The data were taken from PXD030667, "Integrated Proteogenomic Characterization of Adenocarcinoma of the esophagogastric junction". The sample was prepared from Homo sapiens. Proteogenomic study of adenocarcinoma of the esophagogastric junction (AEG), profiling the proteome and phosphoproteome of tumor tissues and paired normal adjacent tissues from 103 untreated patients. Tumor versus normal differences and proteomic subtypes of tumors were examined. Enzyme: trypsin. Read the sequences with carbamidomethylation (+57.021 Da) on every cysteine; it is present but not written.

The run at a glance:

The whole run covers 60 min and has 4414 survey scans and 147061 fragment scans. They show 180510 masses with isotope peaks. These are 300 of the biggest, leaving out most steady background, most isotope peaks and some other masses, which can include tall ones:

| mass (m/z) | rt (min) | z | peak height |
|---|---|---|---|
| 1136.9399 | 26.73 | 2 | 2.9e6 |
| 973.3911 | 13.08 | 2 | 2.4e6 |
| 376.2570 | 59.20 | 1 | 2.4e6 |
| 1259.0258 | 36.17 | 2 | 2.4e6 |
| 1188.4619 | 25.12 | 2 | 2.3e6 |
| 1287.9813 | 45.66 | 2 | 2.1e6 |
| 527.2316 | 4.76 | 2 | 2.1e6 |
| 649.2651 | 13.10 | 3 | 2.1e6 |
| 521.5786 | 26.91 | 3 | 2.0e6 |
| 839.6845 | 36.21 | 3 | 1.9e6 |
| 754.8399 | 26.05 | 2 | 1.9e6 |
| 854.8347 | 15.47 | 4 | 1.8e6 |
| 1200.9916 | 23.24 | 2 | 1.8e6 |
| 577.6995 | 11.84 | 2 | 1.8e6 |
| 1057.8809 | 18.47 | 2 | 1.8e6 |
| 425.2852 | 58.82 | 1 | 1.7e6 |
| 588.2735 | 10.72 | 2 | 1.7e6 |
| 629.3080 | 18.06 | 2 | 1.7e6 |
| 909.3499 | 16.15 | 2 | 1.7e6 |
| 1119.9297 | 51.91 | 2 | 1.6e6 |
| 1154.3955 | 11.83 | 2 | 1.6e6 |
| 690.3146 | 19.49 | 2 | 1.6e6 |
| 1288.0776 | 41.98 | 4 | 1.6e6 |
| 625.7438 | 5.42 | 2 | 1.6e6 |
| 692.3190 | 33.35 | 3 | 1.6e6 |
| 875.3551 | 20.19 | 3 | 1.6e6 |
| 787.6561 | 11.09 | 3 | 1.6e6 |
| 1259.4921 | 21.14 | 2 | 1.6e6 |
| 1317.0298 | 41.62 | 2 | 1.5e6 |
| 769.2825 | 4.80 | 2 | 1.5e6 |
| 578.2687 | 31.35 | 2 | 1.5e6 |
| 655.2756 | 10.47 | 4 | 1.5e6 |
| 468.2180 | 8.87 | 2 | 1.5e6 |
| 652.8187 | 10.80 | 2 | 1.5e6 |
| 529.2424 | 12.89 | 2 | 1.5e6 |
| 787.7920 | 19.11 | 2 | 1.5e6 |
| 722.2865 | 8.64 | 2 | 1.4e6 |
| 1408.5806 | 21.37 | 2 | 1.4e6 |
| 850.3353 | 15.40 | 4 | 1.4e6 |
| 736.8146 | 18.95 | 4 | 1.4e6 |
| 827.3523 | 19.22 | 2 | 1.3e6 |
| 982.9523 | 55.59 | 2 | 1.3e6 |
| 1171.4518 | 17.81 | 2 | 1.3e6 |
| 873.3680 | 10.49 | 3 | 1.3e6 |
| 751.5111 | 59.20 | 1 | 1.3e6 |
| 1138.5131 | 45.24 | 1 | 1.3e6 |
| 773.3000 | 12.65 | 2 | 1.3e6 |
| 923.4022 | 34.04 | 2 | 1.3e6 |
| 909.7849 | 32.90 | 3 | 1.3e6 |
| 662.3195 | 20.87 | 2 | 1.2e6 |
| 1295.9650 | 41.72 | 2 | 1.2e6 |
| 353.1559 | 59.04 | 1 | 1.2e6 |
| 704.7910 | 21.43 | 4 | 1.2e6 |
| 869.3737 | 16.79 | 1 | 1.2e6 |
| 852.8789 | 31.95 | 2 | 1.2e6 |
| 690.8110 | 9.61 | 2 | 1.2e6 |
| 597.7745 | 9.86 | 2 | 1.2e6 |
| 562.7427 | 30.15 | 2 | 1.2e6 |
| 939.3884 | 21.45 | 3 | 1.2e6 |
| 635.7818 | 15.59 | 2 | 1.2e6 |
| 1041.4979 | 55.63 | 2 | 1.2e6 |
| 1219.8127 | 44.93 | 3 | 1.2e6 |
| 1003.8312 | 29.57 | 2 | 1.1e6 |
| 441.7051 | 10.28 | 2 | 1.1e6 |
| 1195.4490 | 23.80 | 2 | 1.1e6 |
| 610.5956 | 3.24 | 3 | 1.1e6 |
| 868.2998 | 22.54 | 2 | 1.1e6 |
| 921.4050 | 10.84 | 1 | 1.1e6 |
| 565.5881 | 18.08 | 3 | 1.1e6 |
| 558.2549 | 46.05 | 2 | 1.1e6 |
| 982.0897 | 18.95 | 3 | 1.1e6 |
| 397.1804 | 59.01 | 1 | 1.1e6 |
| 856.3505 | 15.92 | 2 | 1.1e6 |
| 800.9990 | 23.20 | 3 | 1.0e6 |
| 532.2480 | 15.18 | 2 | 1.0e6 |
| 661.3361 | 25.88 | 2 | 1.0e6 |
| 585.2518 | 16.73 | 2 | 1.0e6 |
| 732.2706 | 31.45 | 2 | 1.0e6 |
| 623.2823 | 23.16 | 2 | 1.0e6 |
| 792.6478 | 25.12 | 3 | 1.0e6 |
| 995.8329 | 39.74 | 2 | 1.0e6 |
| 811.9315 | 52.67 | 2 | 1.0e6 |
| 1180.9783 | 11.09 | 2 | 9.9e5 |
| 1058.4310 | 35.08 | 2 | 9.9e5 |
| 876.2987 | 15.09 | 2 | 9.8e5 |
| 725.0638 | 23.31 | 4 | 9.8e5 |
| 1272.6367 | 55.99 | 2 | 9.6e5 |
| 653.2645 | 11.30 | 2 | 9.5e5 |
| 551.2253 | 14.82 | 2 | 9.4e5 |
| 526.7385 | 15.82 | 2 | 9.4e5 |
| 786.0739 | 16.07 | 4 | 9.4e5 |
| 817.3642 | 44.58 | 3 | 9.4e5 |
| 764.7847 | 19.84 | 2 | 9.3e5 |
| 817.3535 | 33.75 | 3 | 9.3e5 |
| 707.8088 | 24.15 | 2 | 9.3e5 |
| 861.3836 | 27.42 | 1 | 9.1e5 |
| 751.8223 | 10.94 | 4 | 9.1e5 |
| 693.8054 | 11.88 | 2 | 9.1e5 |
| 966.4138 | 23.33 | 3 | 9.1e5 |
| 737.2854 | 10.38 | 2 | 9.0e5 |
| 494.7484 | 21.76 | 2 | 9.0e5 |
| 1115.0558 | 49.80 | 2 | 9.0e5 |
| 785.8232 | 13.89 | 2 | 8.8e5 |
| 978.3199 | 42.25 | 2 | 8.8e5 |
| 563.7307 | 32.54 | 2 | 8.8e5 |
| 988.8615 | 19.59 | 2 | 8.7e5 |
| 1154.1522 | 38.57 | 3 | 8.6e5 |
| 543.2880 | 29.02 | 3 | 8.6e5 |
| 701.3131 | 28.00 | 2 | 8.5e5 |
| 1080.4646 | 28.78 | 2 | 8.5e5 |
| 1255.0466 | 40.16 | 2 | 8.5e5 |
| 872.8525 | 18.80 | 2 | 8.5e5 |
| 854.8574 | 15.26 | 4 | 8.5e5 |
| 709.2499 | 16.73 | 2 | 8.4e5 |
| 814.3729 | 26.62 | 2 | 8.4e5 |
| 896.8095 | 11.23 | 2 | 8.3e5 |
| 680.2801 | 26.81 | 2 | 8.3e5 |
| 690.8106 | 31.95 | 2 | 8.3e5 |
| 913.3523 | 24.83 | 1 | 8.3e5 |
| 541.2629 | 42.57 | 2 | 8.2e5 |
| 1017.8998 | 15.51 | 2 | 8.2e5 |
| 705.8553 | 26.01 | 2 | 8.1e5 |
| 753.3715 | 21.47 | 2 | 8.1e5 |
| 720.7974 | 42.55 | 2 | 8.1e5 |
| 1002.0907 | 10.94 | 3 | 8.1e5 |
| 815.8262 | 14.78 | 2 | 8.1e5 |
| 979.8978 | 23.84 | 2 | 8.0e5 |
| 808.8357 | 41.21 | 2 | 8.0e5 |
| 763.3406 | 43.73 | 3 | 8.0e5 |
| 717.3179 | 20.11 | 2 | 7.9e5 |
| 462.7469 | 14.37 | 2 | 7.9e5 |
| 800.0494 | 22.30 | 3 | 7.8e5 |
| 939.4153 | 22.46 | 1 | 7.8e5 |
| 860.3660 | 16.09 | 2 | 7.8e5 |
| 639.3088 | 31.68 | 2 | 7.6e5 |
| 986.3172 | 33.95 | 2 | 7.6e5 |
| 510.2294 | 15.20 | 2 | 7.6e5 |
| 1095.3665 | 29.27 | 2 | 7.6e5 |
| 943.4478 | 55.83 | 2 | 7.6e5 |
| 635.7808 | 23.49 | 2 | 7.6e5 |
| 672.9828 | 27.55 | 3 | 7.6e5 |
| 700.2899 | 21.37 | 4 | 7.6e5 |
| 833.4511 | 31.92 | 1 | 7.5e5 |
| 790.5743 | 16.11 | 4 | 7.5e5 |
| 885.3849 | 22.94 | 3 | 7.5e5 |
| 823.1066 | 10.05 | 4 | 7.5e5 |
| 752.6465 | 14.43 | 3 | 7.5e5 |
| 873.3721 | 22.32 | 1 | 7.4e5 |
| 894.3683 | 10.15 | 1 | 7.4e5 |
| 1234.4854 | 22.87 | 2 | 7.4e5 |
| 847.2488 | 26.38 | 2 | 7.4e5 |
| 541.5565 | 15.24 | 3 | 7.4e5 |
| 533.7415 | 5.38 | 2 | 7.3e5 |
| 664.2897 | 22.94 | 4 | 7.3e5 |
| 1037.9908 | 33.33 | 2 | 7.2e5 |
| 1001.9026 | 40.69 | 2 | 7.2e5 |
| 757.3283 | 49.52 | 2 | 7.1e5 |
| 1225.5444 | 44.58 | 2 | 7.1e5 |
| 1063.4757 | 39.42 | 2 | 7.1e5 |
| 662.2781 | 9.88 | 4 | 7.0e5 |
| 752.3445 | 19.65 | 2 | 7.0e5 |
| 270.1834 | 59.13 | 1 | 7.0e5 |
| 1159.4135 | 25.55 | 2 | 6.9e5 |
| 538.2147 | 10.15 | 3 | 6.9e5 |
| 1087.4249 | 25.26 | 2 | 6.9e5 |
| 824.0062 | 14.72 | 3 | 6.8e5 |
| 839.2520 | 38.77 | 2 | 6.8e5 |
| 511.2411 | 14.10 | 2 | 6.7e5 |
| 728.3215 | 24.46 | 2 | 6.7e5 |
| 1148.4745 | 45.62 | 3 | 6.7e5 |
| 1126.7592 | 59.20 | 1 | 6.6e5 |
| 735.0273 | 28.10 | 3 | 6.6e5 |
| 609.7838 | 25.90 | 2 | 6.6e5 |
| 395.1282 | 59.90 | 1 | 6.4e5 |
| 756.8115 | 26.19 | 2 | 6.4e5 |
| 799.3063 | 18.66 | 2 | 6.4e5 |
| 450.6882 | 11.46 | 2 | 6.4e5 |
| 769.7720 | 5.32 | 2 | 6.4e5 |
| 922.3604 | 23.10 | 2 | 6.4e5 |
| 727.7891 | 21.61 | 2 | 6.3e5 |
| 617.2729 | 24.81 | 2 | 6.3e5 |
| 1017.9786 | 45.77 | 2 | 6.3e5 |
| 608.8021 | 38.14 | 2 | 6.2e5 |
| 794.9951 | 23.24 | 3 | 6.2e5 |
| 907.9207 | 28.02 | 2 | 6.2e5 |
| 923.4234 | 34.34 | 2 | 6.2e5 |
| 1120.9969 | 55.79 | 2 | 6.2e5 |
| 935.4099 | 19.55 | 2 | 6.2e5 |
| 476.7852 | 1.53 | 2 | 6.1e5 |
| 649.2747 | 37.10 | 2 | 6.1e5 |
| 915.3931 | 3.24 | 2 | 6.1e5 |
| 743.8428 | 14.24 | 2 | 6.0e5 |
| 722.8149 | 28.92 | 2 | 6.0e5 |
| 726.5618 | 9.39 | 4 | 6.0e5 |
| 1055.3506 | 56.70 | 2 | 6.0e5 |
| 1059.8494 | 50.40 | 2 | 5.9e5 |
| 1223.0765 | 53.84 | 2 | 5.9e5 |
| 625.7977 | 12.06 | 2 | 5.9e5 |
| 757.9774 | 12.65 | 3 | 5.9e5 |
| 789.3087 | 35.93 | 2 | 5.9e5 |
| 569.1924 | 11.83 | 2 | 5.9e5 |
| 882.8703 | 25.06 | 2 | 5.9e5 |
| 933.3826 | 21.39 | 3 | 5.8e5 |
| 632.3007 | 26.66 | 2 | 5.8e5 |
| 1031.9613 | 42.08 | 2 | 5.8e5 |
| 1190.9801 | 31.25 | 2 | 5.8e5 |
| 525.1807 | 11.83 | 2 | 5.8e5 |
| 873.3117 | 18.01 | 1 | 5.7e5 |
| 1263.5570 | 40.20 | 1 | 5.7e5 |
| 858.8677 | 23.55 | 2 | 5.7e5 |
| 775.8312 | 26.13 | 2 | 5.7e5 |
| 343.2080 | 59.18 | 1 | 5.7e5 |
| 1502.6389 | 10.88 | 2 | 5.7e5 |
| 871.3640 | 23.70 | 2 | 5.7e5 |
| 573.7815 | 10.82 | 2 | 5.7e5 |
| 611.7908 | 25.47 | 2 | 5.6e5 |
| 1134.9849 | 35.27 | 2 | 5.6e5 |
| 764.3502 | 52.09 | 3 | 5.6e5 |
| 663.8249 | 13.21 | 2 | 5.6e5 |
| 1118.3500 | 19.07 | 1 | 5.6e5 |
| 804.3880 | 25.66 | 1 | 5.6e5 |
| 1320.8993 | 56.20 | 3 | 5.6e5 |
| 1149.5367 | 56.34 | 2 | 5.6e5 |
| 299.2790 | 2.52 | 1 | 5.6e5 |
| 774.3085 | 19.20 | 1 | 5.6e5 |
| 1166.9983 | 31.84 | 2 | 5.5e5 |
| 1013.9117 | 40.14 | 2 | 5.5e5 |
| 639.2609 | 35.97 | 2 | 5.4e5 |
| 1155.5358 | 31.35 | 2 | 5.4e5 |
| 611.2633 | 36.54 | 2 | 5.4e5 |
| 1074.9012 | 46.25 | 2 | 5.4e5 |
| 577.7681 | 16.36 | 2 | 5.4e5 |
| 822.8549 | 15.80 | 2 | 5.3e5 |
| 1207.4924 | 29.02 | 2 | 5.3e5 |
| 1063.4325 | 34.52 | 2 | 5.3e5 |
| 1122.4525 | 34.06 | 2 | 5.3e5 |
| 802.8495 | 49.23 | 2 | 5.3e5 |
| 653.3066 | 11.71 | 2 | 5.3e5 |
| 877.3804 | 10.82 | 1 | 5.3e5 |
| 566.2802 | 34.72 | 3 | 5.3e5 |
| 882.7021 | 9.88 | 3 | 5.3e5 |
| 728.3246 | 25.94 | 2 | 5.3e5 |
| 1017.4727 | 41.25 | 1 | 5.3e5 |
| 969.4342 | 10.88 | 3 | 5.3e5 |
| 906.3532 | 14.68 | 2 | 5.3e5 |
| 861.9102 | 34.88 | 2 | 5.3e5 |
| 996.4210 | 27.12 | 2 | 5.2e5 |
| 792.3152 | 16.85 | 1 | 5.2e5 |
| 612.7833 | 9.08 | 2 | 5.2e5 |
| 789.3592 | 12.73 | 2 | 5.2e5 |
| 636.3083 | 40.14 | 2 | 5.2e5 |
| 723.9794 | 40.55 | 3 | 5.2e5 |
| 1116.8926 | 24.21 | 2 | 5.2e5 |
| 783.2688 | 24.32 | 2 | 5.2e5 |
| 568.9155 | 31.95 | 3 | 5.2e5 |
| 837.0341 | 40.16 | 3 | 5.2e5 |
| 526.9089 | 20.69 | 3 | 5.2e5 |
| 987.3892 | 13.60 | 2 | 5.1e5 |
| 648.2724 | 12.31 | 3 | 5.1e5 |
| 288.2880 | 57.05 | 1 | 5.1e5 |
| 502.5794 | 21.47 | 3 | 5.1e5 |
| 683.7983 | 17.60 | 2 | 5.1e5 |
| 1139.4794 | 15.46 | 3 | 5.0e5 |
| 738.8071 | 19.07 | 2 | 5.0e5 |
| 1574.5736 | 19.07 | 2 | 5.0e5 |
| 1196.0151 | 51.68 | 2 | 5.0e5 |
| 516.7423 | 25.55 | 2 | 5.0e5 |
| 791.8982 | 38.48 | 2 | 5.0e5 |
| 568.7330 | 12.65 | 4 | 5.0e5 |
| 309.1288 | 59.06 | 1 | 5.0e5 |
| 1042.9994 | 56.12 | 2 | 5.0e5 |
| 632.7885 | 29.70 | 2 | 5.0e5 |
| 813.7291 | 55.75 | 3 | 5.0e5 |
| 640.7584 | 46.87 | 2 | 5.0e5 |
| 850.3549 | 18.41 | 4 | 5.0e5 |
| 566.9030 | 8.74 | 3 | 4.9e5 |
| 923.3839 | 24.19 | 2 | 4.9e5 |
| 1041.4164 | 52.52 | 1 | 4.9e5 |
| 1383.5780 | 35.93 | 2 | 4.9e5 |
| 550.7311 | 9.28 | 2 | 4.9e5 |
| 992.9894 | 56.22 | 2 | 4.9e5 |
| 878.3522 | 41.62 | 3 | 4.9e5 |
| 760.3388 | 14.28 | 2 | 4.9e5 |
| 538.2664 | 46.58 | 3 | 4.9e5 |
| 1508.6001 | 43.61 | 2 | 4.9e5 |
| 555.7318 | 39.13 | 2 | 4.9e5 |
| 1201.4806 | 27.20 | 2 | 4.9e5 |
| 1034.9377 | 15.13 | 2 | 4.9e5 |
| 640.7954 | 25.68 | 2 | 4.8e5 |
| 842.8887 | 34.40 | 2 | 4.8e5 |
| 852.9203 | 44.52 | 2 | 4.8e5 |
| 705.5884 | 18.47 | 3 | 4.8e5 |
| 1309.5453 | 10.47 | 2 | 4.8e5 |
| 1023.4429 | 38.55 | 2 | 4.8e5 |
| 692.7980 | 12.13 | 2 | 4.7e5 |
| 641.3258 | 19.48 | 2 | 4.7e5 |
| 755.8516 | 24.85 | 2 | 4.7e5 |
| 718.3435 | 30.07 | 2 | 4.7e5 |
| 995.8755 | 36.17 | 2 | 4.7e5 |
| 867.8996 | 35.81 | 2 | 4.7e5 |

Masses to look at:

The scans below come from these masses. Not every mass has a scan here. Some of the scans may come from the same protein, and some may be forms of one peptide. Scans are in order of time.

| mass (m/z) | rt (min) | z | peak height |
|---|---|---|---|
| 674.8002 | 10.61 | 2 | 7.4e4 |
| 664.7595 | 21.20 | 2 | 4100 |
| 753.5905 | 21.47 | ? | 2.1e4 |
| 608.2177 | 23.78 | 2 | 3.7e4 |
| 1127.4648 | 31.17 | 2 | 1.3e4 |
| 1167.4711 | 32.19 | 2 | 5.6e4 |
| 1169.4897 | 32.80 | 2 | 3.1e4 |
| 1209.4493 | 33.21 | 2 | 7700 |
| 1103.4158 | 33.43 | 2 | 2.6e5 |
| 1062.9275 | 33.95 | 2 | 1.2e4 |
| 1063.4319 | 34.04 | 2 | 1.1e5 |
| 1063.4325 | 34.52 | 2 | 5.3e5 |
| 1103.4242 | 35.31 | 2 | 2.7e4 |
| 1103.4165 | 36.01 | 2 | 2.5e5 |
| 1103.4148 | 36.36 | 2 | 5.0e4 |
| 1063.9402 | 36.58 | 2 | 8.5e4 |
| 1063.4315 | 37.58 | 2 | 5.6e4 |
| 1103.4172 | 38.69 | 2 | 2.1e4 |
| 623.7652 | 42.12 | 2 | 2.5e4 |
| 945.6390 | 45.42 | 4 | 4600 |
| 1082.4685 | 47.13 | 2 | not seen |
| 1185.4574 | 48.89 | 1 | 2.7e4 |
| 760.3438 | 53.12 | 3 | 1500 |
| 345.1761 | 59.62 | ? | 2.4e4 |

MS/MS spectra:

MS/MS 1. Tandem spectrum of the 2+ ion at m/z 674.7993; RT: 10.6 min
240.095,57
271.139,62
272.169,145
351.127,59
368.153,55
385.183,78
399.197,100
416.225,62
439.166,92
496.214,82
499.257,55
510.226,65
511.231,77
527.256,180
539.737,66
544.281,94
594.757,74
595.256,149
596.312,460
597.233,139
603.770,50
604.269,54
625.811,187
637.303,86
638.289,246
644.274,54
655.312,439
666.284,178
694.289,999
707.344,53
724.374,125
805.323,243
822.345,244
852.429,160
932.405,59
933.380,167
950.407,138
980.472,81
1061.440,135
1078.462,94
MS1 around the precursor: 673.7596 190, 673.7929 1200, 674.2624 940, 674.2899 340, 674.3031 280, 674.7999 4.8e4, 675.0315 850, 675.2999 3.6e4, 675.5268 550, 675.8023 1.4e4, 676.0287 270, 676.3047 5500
Rank 1: AAQQQQPSAS(+79.97)PR
Confidence in the match: 98%
Explained peaks:
271.139 b3
272.169 y2
385.183 internal QQQ
399.197 b4
439.166 y3
499.257 y5-H3PO4
510.226 b5-NH3
527.256 b5
539.737 y9++
594.757 y10-H2O++
595.256 y10-NH3++
596.312 y6-H3PO4
597.233 y5
603.770 y10++
604.269 y10++ isotope
625.811 p-H3PO4++
637.303 b6-H2O
638.289 b6-NH3
655.312 b6
666.284 p-NH3++
694.289 y6
724.374 y7-H3PO4
805.323 y7-NH3
822.345 y7
852.429 y8-H3PO4
932.405 y8-H2O
933.380 y8-NH3
950.407 y8
980.472 y9-H3PO4
1061.440 y9-NH3
1078.462 y9

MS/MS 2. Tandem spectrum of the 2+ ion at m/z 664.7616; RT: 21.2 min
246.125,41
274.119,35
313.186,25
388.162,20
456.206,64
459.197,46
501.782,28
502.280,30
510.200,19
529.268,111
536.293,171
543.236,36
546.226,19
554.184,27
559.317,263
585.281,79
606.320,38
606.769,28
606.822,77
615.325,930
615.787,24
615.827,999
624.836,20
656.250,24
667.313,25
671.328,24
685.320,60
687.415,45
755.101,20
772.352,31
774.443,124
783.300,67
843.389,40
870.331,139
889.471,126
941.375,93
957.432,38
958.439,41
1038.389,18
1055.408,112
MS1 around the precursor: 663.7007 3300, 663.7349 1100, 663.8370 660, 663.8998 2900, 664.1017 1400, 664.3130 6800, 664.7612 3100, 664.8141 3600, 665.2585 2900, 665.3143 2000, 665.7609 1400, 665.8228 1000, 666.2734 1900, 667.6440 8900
Rank 1: SWNASSS(+79.97)PGEAR
Confidence in the match: 70%
Lower-ranked matches: SWNASS(+79.97)SPGEAR, probability 20%
Same sequence; the site is what is uncertain.
Explained peaks under the best match:
246.125 a2
274.119 b2
388.162 b3
459.197 b4
529.268 y5
546.226 b5
615.787 p-H3PO4++
656.250 p-NH3++
685.320 y7-H3PO4
772.352 y8-H3PO4
783.300 y7
843.389 y9-H3PO4
870.331 y8
941.375 y9
957.432 y10-H3PO4
958.439 y10-H3PO4 isotope
1038.389 y10-NH3
1055.408 y10

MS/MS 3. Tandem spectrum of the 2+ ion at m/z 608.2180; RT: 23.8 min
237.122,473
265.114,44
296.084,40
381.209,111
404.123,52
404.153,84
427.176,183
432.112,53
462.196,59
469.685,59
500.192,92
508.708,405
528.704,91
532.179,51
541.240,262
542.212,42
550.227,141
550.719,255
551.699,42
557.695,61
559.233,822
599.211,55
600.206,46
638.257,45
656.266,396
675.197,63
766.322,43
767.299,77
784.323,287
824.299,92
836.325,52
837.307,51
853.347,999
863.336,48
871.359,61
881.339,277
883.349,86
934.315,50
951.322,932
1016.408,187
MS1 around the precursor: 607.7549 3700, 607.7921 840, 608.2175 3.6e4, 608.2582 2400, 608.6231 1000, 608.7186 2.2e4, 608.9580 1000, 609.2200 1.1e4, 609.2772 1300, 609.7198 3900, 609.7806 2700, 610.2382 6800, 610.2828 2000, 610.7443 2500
Rank 1: TYS(+79.97)QDCSFK
Confidence in the match: 99%
Explained peaks:
237.122 a2
265.114 b2
381.209 y3
404.123 a3
427.176 y7-H3PO4++
432.112 b3
462.196 b4-H3PO4
508.708 y8-H3PO4++
541.240 y4
557.695 y8++
559.233 p-H3PO4++
599.211 p-H2O++
638.257 y5-H2O
656.266 y5
675.197 b5
767.299 y6-NH3
784.323 y6
853.347 y7-H3PO4
951.322 y7
1016.408 y8-H3PO4

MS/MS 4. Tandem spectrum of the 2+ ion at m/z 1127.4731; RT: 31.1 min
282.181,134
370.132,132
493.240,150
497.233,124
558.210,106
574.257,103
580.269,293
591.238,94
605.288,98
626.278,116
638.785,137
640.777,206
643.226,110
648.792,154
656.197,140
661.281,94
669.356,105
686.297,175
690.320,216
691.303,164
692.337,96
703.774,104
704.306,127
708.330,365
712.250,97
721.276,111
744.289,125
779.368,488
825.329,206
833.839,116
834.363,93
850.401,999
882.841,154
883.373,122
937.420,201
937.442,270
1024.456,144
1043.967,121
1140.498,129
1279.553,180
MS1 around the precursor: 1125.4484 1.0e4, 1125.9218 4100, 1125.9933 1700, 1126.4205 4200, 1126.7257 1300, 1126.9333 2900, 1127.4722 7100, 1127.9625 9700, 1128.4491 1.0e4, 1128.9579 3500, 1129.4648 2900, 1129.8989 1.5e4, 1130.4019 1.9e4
Rank 1: KGGSYSQAASSNSAQGSDVS(+79.97)LTA with an M+1 precursor
Confidence in the match: 35%
Lower-ranked matches: KGGSYSQAASSNSAQGS(+79.97)DVSLTA with an M+1 precursor, probability 25%; KGGSYSQAASSNS(+79.97)AQGSDVSLTA with an M+1 precursor, probability 10%; KGGSYSQAASSNSAQGSDVSLT(+79.97)A with an M+1 precursor, probability 5%; another sequence or form, probability 25%
Same sequence; the site is what is uncertain.
Explained peaks under the best match:
493.240 b5
580.269 b6
648.792 b14++
690.320 b7-H2O
691.303 b7-NH3
704.306 b15-NH3++
708.330 b7
779.368 b8
833.839 b18-NH3++
850.401 b9
883.373 b19-NH3++
937.442 b10
1024.456 b11
1279.553 b14-NH3

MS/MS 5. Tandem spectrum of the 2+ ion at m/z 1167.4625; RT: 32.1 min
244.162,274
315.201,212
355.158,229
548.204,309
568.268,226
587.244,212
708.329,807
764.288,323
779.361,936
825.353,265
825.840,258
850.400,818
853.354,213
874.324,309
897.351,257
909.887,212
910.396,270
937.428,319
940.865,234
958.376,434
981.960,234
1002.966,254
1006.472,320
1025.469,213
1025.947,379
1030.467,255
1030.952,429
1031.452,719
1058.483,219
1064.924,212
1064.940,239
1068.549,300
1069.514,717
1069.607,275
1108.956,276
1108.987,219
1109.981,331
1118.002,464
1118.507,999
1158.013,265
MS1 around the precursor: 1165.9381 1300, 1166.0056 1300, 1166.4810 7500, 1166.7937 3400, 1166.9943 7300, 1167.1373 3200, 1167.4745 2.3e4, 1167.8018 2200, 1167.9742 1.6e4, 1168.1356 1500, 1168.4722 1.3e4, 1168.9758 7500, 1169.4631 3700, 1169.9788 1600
Rank 1: KGGSYSQAASSNS(+79.97)AQGSDVS(+79.97)LTA with an M+1 precursor
Confidence in the match: 15%
Lower-ranked matches: KGGSYSQAASS(+79.97)NSAQGSDVS(+79.97)LTA with an M+1 precursor, probability 15%; another sequence or form, probability 70%
Same sequence; the site is what is uncertain.
Explained peaks under the best match:
708.329 b7
779.361 b8
850.400 b9
937.428 b10
1006.472 b11-H2O
1118.002 p-H3PO4++
1118.507 p-H3PO4++ isotope

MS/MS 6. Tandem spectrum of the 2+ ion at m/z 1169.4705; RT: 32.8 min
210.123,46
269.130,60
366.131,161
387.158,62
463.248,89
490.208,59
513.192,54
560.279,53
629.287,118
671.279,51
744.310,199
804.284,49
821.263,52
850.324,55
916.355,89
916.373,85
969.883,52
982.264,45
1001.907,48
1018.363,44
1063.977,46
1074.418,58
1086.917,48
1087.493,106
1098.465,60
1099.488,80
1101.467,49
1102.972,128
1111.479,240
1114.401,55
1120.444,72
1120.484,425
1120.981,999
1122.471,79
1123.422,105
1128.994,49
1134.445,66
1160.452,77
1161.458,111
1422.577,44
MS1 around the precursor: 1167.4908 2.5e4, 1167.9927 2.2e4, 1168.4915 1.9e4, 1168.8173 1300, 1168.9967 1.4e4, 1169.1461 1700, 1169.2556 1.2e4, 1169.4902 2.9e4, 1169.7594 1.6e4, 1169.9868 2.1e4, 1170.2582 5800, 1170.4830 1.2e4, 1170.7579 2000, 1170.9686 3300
Rank 1: RDDIEDGDSMIS(+79.97)SATSDTGSAK
Confidence in the match: 35%
Lower-ranked matches: RDDIEDGDSMISS(+79.97)ATSDTGSAK, probability 20%; RDDIEDGDSMISSATS(+79.97)DTGSAK, probability 15%; RDDIEDGDSMISSAT(+79.97)SDTGSAK, probability 10%; another sequence or form, probability 20%
Same sequence; the site is what is uncertain.
Explained peaks under the best match:
387.158 b3
463.248 y5
629.287 b5
744.310 b6
916.373 b8
1074.418 y11-NH3
1120.484 p-H3PO4++
1120.981 p-H3PO4++ isotope
1134.445 b10
1160.452 p-H2O++
1422.577 y14

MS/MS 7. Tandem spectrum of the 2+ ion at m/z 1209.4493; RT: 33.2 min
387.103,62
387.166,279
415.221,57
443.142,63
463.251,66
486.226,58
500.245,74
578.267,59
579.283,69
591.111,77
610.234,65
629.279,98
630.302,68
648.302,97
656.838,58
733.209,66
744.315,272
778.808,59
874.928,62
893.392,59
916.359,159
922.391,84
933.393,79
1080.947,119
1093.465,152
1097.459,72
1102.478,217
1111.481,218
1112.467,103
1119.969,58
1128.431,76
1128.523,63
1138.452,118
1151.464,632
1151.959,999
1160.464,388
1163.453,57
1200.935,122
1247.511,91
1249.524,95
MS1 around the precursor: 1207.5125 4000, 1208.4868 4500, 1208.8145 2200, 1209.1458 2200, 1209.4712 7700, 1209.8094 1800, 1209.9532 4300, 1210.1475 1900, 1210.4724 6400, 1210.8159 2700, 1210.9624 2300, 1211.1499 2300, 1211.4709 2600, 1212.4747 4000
Rank 1: RDDIEDGDSMIS(+79.97)S(+79.97)ATSDTGSAK
Confidence in the match: 25%
Lower-ranked matches: RDDIEDGDSMIS(+79.97)SATS(+79.97)DTGSAK, probability 20%; RDDIEDGDSMISS(+79.97)ATS(+79.97)DTGSAK, probability 15%; RDDIEDGDSMIS(+79.97)SAT(+79.97)SDTGSAK, probability 10%; another sequence or form, probability 30%
Same sequence; the site is what is uncertain.
Explained peaks under the best match:
387.166 b3
463.251 y5
500.245 b4
578.267 y6
629.279 b5
744.315 b6
916.359 b8
1160.464 p-H3PO4++
1200.935 p-NH3++
1247.511 b11

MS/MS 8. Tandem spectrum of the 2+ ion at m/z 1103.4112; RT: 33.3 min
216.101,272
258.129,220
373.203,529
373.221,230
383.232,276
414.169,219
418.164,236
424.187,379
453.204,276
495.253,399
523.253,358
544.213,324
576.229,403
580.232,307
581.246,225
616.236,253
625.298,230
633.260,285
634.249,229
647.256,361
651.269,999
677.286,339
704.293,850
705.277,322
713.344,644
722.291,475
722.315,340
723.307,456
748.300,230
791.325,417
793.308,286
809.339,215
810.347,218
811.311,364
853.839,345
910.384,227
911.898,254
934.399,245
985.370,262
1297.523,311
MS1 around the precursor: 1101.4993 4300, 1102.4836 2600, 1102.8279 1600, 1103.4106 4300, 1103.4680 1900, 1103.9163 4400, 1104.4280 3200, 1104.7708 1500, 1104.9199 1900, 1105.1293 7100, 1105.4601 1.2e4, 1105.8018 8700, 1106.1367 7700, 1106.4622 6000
Rank 1: GGSYSQAASSNSAQGS(+79.97)DVS(+79.97)LTA with an M+1 precursor
Confidence in the match: 35%
Lower-ranked matches: GGSYSQAASSN(+0.98)SAQGS(+79.97)DVSLT(+79.97)A, probability 30%; GGSYSQAASSNSAQGS(+79.97)DVSLT(+79.97)A with an M+1 precursor, probability 5%; GGSYSQAASSNSAQ(+0.98)GS(+79.97)DVSLT(+79.97)A, probability 5%; another sequence or form, probability 25%
Explained peaks under the best match:
373.203 y4-H3PO4
580.232 b6
633.260 b7-H2O
634.249 b7-NH3
651.269 b7
704.293 b8-H2O
705.277 b8-NH3
722.315 b8
791.325 b9-H2O
809.339 b9
810.347 b9 isotope
811.311 y8-H3PO4

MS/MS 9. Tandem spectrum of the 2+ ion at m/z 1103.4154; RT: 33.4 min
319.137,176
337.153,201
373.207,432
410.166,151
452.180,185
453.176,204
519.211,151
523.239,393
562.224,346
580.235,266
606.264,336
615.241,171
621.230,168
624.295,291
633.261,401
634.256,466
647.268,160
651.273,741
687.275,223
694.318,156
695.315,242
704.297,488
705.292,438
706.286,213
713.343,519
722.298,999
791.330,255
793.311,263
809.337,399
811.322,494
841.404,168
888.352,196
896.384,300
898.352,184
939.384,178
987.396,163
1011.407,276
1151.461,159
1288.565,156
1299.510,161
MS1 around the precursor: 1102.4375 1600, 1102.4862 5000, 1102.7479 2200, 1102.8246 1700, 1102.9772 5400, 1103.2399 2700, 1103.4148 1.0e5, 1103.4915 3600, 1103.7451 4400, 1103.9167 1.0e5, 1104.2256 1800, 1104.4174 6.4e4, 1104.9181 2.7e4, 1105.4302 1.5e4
Rank 1: GGSYSQAASSN(+0.98)SAQGS(+79.97)DVSLT(+79.97)A
Confidence in the match: 80%
Lower-ranked matches: another sequence or form, probability 20%
Explained peaks:
373.207 y4-H3PO4
452.180 b5
453.176 y4-H2O
562.224 b6-H2O
580.235 b6
633.261 b7-H2O
634.256 b7-NH3
651.273 b7
694.318 a8
704.297 b8-H2O
705.292 b8-NH3
722.298 b8
791.330 b9-H2O
809.337 b9
811.322 y8-H3PO4
896.384 b10
939.384 y9-H3PO4
1011.407 b11
1151.461 b13-H2O
1299.510 y13-H3PO4

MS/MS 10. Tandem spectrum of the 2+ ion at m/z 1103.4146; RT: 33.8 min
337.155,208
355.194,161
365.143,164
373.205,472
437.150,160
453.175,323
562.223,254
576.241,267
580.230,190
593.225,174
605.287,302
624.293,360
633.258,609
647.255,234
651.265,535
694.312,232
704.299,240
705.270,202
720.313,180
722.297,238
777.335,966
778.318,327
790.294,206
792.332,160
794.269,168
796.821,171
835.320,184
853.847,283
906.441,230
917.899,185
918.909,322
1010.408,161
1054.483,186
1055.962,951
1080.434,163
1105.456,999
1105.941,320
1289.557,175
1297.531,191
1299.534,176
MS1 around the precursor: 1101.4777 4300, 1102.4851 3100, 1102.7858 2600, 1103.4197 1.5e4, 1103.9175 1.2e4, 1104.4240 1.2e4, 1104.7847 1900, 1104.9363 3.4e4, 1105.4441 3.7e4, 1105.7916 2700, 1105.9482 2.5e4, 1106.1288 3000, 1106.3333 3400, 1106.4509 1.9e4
Rank 1: GGSYSQAASSNS(+79.97)AQGSDVS(+79.97)LTA with an M+1 precursor
Confidence in the match: 40%
Lower-ranked matches: GGSYSQAASSNS(+79.97)AQGSDVSLT(+79.97)A with an M+1 precursor, probability 25%; another sequence or form, probability 35%
Same sequence; the site is what is uncertain.
Explained peaks under the best match:
365.143 b4
373.205 y4-H3PO4
562.223 b6-H2O
580.230 b6
633.258 b7-H2O
651.265 b7
694.312 a8
704.299 b8-H2O
705.270 b8-NH3
722.297 b8
1010.408 b11

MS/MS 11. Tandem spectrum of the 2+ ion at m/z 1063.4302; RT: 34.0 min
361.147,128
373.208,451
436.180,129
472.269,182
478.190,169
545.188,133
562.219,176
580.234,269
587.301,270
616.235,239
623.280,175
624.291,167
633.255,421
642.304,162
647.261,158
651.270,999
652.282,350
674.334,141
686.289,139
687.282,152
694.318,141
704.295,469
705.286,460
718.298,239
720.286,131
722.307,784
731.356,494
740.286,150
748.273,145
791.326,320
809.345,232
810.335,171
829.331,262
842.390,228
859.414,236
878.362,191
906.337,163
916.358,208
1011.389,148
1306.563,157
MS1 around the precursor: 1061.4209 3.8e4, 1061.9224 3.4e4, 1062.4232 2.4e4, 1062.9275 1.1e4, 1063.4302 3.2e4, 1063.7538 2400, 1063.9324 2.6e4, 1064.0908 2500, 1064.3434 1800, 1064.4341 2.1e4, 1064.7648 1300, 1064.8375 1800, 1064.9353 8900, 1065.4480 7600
Rank 1: GGSYSQAASSN(+0.98)SAQGSDVS(+79.97)LTA
Confidence in the match: 85%
Lower-ranked matches: another sequence or form, probability 15%
Explained peaks:
373.208 y4-H3PO4
562.219 b6-H2O
580.234 b6
587.301 y6-H3PO4
623.280 a7
633.255 b7-H2O
651.270 b7
674.334 y7-H3PO4
704.295 b8-H2O
705.286 b8-NH3
722.307 b8
731.356 y8-H3PO4
791.326 b9-H2O
809.345 b9
829.331 y8
859.414 y9-H3PO4
878.362 b10-H2O
1011.389 b11
1306.563 y14-H3PO4

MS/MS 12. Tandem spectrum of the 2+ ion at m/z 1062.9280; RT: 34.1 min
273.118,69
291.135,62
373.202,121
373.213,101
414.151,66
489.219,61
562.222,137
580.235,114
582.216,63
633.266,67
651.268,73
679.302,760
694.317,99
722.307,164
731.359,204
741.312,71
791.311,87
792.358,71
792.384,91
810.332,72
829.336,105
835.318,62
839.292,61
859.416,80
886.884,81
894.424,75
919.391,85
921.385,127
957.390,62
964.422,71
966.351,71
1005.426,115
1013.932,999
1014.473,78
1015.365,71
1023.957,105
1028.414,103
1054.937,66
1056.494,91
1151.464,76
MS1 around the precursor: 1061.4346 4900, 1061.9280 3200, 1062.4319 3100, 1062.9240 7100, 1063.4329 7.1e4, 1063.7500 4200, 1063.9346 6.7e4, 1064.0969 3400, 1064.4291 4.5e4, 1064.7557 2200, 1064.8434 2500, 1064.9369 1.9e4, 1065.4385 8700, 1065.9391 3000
Against scan 11, the neutral mass is about 1.00 Da lighter. The peaks in common include scan 11's b6, b7, b8 and y8.
Rank 1: GGSYSQAASSNSAQGSDVS(+79.97)LTA
Confidence in the match: 75%
Lower-ranked matches: GGSYSQAASSNSAQGS(+79.97)DVSLTA, probability 10%; GGSYSQAASSNSAQGSDVSLT(+79.97)A, probability 5%
Same sequence; the site is what is uncertain.
Explained peaks under the best match:
273.118 internal NSA
373.213 y4-H3PO4
562.222 b6-H2O
580.235 b6
633.266 b7-H2O
651.268 b7
694.317 a8
722.307 b8
731.359 y8-H3PO4
829.336 y8
859.416 y9-H3PO4
957.390 y9
1013.932 p-H3PO4++
1028.414 y10
1151.464 b13-NH3

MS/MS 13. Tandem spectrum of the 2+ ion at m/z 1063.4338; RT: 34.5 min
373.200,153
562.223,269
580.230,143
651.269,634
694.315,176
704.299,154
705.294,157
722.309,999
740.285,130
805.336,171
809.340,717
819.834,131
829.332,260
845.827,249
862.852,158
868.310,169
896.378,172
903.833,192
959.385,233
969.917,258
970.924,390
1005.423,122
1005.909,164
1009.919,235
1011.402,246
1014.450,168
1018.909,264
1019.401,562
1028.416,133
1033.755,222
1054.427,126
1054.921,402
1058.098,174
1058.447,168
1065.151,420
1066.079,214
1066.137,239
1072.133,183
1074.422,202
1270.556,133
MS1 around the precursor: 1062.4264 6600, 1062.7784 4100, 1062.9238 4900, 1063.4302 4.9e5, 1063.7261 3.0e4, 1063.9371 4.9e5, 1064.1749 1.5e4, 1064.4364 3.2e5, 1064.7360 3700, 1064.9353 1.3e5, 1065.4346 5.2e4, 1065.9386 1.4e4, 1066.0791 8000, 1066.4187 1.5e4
The same precursor as scan 11. A modification may sit on another residue here, which would move the fragments between the two sites. The peaks in common include that scan's b6, b7, b8, b9, b11 and y8.
Rank 1: GGSYSQAASSN(+0.98)SAQGS(+79.97)DVSLTA
Confidence in the match: 80%
Lower-ranked matches: GGSYSQAASSNSAQGSDVS(+79.97)LTA with an M+1 precursor, probability 5%; another sequence or form, probability 15%
Explained peaks under the best match:
562.223 b6-H2O
580.230 b6
651.269 b7
694.315 a8
704.299 b8-H2O
705.294 b8-NH3
722.309 b8
809.340 b9
829.332 y8
896.378 b10
1011.402 b11
1014.450 p-H3PO4++
1028.416 y10
1054.427 p-H2O++
1054.921 p-NH3++

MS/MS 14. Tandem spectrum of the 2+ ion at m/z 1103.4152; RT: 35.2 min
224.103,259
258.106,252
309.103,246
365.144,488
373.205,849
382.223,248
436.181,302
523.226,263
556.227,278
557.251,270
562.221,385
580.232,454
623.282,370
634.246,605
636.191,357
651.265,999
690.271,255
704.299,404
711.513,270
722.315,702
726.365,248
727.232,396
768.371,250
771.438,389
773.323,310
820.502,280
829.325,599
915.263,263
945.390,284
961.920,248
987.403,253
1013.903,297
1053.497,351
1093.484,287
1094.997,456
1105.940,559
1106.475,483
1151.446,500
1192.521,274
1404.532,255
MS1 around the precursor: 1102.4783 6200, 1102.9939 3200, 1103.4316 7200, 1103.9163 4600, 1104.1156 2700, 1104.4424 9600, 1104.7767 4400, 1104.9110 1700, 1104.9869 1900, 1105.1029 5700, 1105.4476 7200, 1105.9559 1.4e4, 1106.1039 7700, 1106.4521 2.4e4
Rank 1: GGSYSQAASSNS(+79.97)AQGSDVS(+79.97)LTA with an M+1 precursor
Confidence in the match: 40%
Lower-ranked matches: GGSYSQAASS(+79.97)NSAQGSDVS(+79.97)LTA with an M+1 precursor, probability 25%; GGSYSQAAS(+79.97)SNSAQGSDVS(+79.97)LTA with an M+1 precursor, probability 10%; another sequence or form, probability 25%
Same sequence; the site is what is uncertain.
Explained peaks under the best match:
365.144 b4
373.205 y4-H3PO4
562.221 b6-H2O
580.232 b6
634.246 b7-NH3
651.265 b7
704.299 b8-H2O
722.315 b8
829.325 y8

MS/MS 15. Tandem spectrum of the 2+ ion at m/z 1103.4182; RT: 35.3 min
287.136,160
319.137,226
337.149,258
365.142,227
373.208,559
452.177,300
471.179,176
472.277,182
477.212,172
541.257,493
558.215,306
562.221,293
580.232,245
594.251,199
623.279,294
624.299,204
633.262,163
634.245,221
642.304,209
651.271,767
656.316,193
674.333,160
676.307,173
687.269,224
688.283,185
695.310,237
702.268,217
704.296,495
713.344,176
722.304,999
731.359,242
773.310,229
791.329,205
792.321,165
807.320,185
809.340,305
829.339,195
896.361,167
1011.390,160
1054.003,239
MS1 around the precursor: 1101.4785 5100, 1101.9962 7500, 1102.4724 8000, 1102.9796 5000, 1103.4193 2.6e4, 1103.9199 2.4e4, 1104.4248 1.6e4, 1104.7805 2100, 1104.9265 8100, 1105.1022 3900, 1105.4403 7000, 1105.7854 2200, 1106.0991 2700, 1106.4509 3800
Rank 1: GGSYSQAASSNS(+79.97)AQGSDVS(+79.97)LTA with an M+1 precursor
Confidence in the match: 40%
Lower-ranked matches: GGSYSQAASSN(+0.98)S(+79.97)AQGSDVS(+79.97)LTA, probability 20%; GGSYSQAASSNS(+79.97)AQGSDVSLT(+79.97)A with an M+1 precursor, probability 15%; GGSYSQAASS(+79.97)NSAQGSDVS(+79.97)LTA with an M+1 precursor, probability 10%; another sequence or form, probability 15%
Explained peaks under the best match:
337.149 a4
365.142 b4
373.208 y4-H3PO4
452.177 b5
471.179 y4
472.277 y5-H3PO4
562.221 b6-H2O
580.232 b6
623.279 a7
633.262 b7-H2O
634.245 b7-NH3
651.271 b7
674.333 y7-H3PO4
704.296 b8-H2O
722.304 b8
731.359 y8-H3PO4
791.329 b9-H2O
792.321 b9-NH3
809.340 b9
829.339 y8
896.361 b10
1011.390 y10-NH3

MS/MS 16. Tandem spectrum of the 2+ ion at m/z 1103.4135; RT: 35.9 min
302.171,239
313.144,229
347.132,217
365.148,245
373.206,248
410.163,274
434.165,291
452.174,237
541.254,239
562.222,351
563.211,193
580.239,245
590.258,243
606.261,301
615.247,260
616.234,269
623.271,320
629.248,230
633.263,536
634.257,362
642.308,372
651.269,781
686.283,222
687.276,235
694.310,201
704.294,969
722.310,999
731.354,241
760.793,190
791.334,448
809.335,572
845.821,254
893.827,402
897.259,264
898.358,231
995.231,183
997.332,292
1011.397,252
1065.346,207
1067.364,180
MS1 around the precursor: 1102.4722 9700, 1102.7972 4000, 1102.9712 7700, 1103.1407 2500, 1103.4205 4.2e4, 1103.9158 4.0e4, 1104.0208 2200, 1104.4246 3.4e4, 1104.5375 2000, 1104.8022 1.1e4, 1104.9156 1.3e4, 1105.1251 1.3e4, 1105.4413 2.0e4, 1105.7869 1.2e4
Rank 1: GGSYSQAASSNS(+79.97)AQGSDVS(+79.97)LTA with an M+1 precursor
Confidence in the match: 45%
Lower-ranked matches: GGSYSQAASSNS(+79.97)AQGSDVSLT(+79.97)A with an M+1 precursor, probability 15%; GGSYSQAASSNS(+79.97)AQGS(+79.97)DVSLTA with an M+1 precursor, probability 10%; GGSYSQAASS(+79.97)NSAQGSDVS(+79.97)LTA with an M+1 precursor, probability 5%; another sequence or form, probability 25%
Same sequence; the site is what is uncertain.
Explained peaks under the best match:
347.132 b4-H2O
365.148 b4
373.206 y4-H3PO4
434.165 b5-H2O
452.174 b5
562.222 b6-H2O
563.211 b6-NH3
580.239 b6
633.263 b7-H2O
634.257 b7-NH3
651.269 b7
694.310 a8
704.294 b8-H2O
722.310 b8
731.354 y8-H3PO4
791.334 b9-H2O
809.335 b9
1011.397 y10-NH3

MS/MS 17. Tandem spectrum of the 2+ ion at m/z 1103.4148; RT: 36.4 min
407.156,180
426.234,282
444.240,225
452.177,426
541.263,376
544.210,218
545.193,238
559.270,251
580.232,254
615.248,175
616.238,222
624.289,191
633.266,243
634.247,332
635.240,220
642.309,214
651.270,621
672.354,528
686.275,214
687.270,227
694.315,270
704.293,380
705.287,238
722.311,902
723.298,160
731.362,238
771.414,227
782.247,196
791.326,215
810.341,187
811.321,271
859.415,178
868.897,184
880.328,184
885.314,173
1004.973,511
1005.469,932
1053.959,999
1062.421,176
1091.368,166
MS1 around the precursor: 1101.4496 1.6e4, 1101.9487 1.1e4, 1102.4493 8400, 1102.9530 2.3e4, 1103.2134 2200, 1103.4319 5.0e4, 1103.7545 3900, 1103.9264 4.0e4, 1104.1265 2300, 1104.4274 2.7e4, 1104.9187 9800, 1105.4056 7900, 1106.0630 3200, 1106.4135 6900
Rank 1: GGSYSQAASSNS(+79.97)AQGSDVS(+79.97)LTA with an M+1 precursor
Confidence in the match: 30%
Lower-ranked matches: GGSYSQAASSNS(+79.97)AQGSDVSLT(+79.97)A with an M+1 precursor, probability 10%; GGSYSQAASS(+79.97)NSAQGSDVS(+79.97)LTA with an M+1 precursor, probability 10%; GGSYSQAASSNS(+79.97)AQGS(+79.97)DVSLTA with an M+1 precursor, probability 10%; another sequence or form, probability 40%
Same sequence; the site is what is uncertain.
Explained peaks under the best match:
452.177 b5
580.232 b6
633.266 b7-H2O
634.247 b7-NH3
651.270 b7
694.315 a8
704.293 b8-H2O
705.287 b8-NH3
722.311 b8
731.362 y8-H3PO4
791.326 b9-H2O
811.321 y8-H2O
859.415 y9-H3PO4

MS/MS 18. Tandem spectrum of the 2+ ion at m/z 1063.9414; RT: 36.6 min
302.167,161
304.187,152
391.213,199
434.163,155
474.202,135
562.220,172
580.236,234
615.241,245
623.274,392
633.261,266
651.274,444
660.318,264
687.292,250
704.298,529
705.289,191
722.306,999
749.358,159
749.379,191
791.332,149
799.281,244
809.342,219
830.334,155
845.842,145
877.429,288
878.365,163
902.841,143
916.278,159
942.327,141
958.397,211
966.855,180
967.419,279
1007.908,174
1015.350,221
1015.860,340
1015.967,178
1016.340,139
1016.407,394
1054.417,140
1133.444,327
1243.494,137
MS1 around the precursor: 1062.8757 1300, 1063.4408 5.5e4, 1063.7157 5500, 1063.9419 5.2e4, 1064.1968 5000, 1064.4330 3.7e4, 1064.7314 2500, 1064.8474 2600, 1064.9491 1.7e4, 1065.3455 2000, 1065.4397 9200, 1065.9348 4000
Rank 1: GGSYSQAASSNS(+79.97)AQGSDVSLTA with an M+2 precursor
Confidence in the match: 65%
Lower-ranked matches: GGSYSQAASS(+79.97)NSAQGSDVSLTA with an M+2 precursor, probability 20%; another sequence or form, probability 15%
Same sequence; the site is what is uncertain.
Explained peaks under the best match:
304.187 y3
391.213 y4
434.163 b5-H2O
562.220 b6-H2O
580.236 b6
623.274 a7
633.261 b7-H2O
651.274 b7
704.298 b8-H2O
705.289 b8-NH3
722.306 b8
749.358 y8
791.332 b9-H2O
809.342 b9
877.429 y9
878.365 b10-H2O
1054.417 p-NH3++

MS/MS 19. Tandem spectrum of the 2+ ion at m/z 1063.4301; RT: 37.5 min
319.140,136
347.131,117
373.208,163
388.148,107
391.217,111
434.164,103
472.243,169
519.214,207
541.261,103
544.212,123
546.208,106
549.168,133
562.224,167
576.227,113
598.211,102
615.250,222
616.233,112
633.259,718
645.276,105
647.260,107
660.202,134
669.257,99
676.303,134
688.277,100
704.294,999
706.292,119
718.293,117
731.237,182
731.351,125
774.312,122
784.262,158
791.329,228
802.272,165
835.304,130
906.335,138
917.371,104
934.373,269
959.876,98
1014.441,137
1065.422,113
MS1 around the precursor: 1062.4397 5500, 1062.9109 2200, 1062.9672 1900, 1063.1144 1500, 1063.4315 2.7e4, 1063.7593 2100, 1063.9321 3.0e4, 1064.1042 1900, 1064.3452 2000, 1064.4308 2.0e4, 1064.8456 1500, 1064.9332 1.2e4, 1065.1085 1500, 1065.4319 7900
Rank 1: GGS(+79.97)YSQAASSN(+0.98)SAQGSDVSLTA
Confidence in the match: 35%
Lower-ranked matches: GGS(+79.97)YSQAASSNSAQGSDVSLTA with an M+1 precursor, probability 30%; GGSYS(+79.97)QAASSNSAQGSDVSLTA with an M+1 precursor, probability 10%; GGS(+79.97)YSQAASSNSAQ(+0.98)GSDVSLTA, probability 10%
Explained peaks under the best match:
347.131 b4-H3PO4
373.208 y4-H2O
388.148 internal QGSD
391.217 y4
434.164 b5-H3PO4
562.224 b6-H3PO4
633.259 b7-H3PO4
660.202 b6
704.294 b8-H3PO4
731.237 b7
731.351 y8-H2O
784.262 b8-H2O
791.329 b9-H3PO4
802.272 b8
1014.441 p-H3PO4++

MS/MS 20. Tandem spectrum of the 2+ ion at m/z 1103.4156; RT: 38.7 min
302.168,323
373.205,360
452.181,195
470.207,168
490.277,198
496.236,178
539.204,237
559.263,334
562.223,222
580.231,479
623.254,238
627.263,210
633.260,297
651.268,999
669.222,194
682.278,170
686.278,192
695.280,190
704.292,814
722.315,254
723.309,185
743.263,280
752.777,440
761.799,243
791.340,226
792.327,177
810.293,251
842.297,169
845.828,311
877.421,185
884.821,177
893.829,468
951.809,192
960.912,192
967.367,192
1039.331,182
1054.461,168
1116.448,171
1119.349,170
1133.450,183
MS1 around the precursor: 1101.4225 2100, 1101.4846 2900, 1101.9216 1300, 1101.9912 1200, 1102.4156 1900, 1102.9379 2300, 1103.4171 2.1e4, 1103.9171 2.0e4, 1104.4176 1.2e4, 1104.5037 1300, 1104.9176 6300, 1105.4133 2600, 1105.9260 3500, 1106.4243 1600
Rank 1: GGSYSQAASSNS(+79.97)AQGSDVS(+79.97)LTA with an M+1 precursor
Confidence in the match: 15%
Lower-ranked matches: GGSYSQAASSNS(+79.97)AQGSDVSLT(+79.97)A with an M+1 precursor, probability 10%; GGSYSQAASS(+79.97)NS(+79.97)AQGSDVSLTA with an M+1 precursor, probability 5%; GGSYSQAASS(+79.97)NSAQGSDVS(+79.97)LTA with an M+1 precursor, probability 5%; another sequence or form, probability 65%
Same sequence; the site is what is uncertain.
Explained peaks under the best match:
373.205 y4-H3PO4
452.181 b5
562.223 b6-H2O
580.231 b6
633.260 b7-H2O
651.268 b7
704.292 b8-H2O
722.315 b8
791.340 b9-H2O
792.327 b9-NH3

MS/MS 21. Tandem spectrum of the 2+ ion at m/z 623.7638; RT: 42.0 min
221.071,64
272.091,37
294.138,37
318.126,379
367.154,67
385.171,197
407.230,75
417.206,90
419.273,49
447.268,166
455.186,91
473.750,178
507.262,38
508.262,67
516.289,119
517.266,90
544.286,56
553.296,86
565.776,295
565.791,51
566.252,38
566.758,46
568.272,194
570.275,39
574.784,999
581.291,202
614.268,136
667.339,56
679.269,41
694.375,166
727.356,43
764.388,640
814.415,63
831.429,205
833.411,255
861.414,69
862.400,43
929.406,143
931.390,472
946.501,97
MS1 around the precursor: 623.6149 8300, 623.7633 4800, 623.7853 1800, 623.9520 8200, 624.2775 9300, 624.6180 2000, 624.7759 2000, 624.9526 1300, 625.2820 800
Rank 1: DSLS(+79.97)PVLHPSD
Confidence in the match: 99%
Explained peaks:
318.126 y3
385.171 b4-H3PO4
417.206 y8-H3PO4++
447.268 internal PVLH
455.186 y4
473.750 y9-H3PO4++
508.262 b10-H3PO4++
517.266 y10-H3PO4++
566.252 y10++
566.758 y10++ isotope
568.272 y5
574.784 p-H3PO4++
581.291 b6-H3PO4
667.339 y6
679.269 b6
694.375 b7-H3PO4
764.388 y7
831.429 b8-H3PO4
833.411 y8-H3PO4
929.406 b8
931.390 y8
946.501 y9-H3PO4

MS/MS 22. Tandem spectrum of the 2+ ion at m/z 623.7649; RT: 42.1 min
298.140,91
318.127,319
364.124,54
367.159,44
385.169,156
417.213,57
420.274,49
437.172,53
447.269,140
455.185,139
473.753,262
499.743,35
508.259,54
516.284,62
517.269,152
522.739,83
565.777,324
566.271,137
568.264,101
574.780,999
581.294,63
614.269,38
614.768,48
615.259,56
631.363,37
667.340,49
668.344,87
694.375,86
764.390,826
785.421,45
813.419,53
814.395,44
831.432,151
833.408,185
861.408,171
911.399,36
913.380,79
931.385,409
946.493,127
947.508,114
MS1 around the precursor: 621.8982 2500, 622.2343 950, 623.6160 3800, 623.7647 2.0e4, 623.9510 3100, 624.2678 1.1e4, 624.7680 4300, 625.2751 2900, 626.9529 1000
The same precursor as scan 21 and at about the same time. Shared peaks include that scan's y3, y4, y5, y6, y7 and y8.
Rank 1: DSLS(+79.97)PVLHPSD
Confidence in the match: 99%
Explained peaks:
298.140 b3-H2O
318.127 y3
364.124 internal S(+79.97)PV
385.169 b4-H3PO4
417.213 y8-H3PO4++
437.172 y4-H2O
447.269 internal PVLH
455.185 y4
473.753 y9-H3PO4++
508.259 b10-H3PO4++
517.269 y10-H3PO4++
522.739 y9++
568.264 y5
574.780 p-H3PO4++
581.294 b6-H3PO4
614.768 p-H2O++
615.259 p-NH3++
667.340 y6
694.375 b7-H3PO4
764.390 y7
831.432 b8-H3PO4
833.408 y8-H3PO4
911.399 b8-H2O
913.380 y8-H2O
931.385 y8
946.493 y9-H3PO4

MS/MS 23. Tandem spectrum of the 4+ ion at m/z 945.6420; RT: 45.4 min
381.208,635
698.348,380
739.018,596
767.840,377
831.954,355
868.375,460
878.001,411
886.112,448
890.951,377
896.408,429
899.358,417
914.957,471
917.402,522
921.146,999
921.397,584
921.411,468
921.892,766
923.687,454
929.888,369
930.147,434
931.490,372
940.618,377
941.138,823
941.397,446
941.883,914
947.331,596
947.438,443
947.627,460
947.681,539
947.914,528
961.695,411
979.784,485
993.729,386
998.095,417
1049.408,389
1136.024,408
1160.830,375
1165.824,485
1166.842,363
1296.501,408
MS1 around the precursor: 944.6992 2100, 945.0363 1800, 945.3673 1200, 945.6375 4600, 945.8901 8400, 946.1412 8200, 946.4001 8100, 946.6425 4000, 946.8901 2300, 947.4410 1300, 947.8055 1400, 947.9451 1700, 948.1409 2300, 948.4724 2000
Rank 1: no reliable match

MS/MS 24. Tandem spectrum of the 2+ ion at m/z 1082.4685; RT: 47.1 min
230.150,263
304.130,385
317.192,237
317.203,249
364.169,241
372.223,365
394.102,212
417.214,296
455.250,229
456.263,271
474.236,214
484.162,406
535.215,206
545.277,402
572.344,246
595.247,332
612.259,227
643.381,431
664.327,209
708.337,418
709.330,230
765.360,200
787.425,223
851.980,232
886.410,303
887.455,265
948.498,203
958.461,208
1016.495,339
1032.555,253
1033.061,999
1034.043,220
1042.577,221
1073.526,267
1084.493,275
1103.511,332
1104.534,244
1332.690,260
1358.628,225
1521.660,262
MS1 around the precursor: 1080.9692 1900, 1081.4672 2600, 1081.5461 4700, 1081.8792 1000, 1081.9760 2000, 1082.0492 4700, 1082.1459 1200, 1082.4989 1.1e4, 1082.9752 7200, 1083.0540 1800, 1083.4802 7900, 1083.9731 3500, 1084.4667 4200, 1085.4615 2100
Rank 1: TMALQYGS(+79.97)ESEEDAALAAAR
Confidence in the match: 90%
Lower-ranked matches: TMALQYGSES(+79.97)EEDAALAAAR, probability 5%
Same sequence; the site is what is uncertain.
Explained peaks under the best match:
304.130 b3
317.192 y3
417.214 b4
545.277 b5
572.344 y6
643.381 y7
708.337 b6
765.360 b7
887.455 y9
1016.495 y10
1103.511 y11
1358.628 y14-H3PO4
1521.660 y15-H3PO4

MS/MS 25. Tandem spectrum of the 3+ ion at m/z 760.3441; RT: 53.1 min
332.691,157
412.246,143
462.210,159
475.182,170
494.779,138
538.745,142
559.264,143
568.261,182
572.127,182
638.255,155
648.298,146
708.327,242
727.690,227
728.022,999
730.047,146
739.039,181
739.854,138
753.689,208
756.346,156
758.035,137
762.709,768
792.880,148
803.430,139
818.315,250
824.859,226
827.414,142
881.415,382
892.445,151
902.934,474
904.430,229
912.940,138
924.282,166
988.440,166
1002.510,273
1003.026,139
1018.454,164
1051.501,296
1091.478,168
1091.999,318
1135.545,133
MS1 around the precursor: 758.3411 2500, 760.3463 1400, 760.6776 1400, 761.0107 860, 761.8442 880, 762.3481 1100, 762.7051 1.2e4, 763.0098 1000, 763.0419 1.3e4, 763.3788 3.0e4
Rank 1: no peptide assigned

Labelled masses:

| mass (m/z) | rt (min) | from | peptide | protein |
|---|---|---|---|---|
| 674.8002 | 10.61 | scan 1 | AAQQQQPSAS(+79.97)PR | PBRM1 |
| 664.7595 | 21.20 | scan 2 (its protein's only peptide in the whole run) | SWNASSS(+79.97)PGEAR (site uncertain) | TEAD3 (rests on one peptide) |
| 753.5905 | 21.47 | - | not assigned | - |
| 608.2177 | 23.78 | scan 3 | TYS(+79.97)QDCSFK | PBRM1 |
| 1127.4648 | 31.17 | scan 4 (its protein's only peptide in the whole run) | KGGSYSQAASSNSAQGSDVS(+79.97)LTA with an M+1 precursor (only a guess) | HLA-H, if the peptide is right (rests on one peptide) |
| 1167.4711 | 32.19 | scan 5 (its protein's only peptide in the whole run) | KGGSYSQAASSNS(+79.97)AQGSDVS(+79.97)LTA with an M+1 precursor (only a guess) | HLA-H, if the peptide is right (rests on one peptide) |
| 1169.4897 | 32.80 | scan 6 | RDDIEDGDSMIS(+79.97)SATSDTGSAK (site uncertain) | PBRM1 |
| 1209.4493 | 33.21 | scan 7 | RDDIEDGDSMIS(+79.97)S(+79.97)ATSDTGSAK (only a guess) | PBRM1, if the peptide is right |
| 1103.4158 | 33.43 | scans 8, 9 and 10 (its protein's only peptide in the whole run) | GGSYSQAASSN(+0.98)SAQGS(+79.97)DVSLT(+79.97)A (uncertain) | HLA-H, if the peptide is right (rests on one peptide) |
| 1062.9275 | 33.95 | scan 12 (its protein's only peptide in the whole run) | GGSYSQAASSNSAQGSDVS(+79.97)LTA (site uncertain) | HLA-H (rests on one peptide) |
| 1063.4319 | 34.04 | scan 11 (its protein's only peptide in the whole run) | GGSYSQAASSN(+0.98)SAQGSDVS(+79.97)LTA | HLA-H (rests on one peptide) |
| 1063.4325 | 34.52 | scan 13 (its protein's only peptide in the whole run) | GGSYSQAASSN(+0.98)SAQGS(+79.97)DVSLTA (modification uncertain) | HLA-H (rests on one peptide) |
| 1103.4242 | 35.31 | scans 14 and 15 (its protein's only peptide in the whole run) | GGSYSQAASSNS(+79.97)AQGSDVS(+79.97)LTA with an M+1 precursor (only a guess) | HLA-H, if the peptide is right (rests on one peptide) |
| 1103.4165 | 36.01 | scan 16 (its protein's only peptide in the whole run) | GGSYSQAASSNS(+79.97)AQGSDVS(+79.97)LTA with an M+1 precursor (only a guess) | HLA-H, if the peptide is right (rests on one peptide) |
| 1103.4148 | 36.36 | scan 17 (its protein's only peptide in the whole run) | GGSYSQAASSNS(+79.97)AQGSDVS(+79.97)LTA with an M+1 precursor (only a guess) | HLA-H, if the peptide is right (rests on one peptide) |
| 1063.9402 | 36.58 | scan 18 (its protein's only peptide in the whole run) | GGSYSQAASSNS(+79.97)AQGSDVSLTA with an M+2 precursor (site uncertain) | HLA-H (rests on one peptide) |
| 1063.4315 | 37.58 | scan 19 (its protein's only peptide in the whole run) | GGS(+79.97)YSQAASSN(+0.98)SAQGSDVSLTA (modification uncertain) | HLA-H (rests on one peptide) |
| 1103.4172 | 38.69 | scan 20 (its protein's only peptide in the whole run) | GGSYSQAASSNS(+79.97)AQGSDVS(+79.97)LTA with an M+1 precursor (only a guess) | HLA-H, if the peptide is right (rests on one peptide) |
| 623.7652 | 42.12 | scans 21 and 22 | DSLS(+79.97)PVLHPSD | GPN1 |
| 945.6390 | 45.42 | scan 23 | not assigned | - |
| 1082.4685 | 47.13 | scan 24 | TMALQYGS(+79.97)ESEEDAALAAAR (site uncertain) | PBRM1 |
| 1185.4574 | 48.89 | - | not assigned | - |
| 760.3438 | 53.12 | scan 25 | not assigned | - |
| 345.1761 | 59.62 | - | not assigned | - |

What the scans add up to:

- Scans 1, 3, 6 and 24: 4 peptides of Protein polybromo-1 (PBRM1, Q86U86). These scans cover residues 346-365, 490-511, 946-954 and 1444-1455 of its 1689 residues. Scan 7 may belong here too.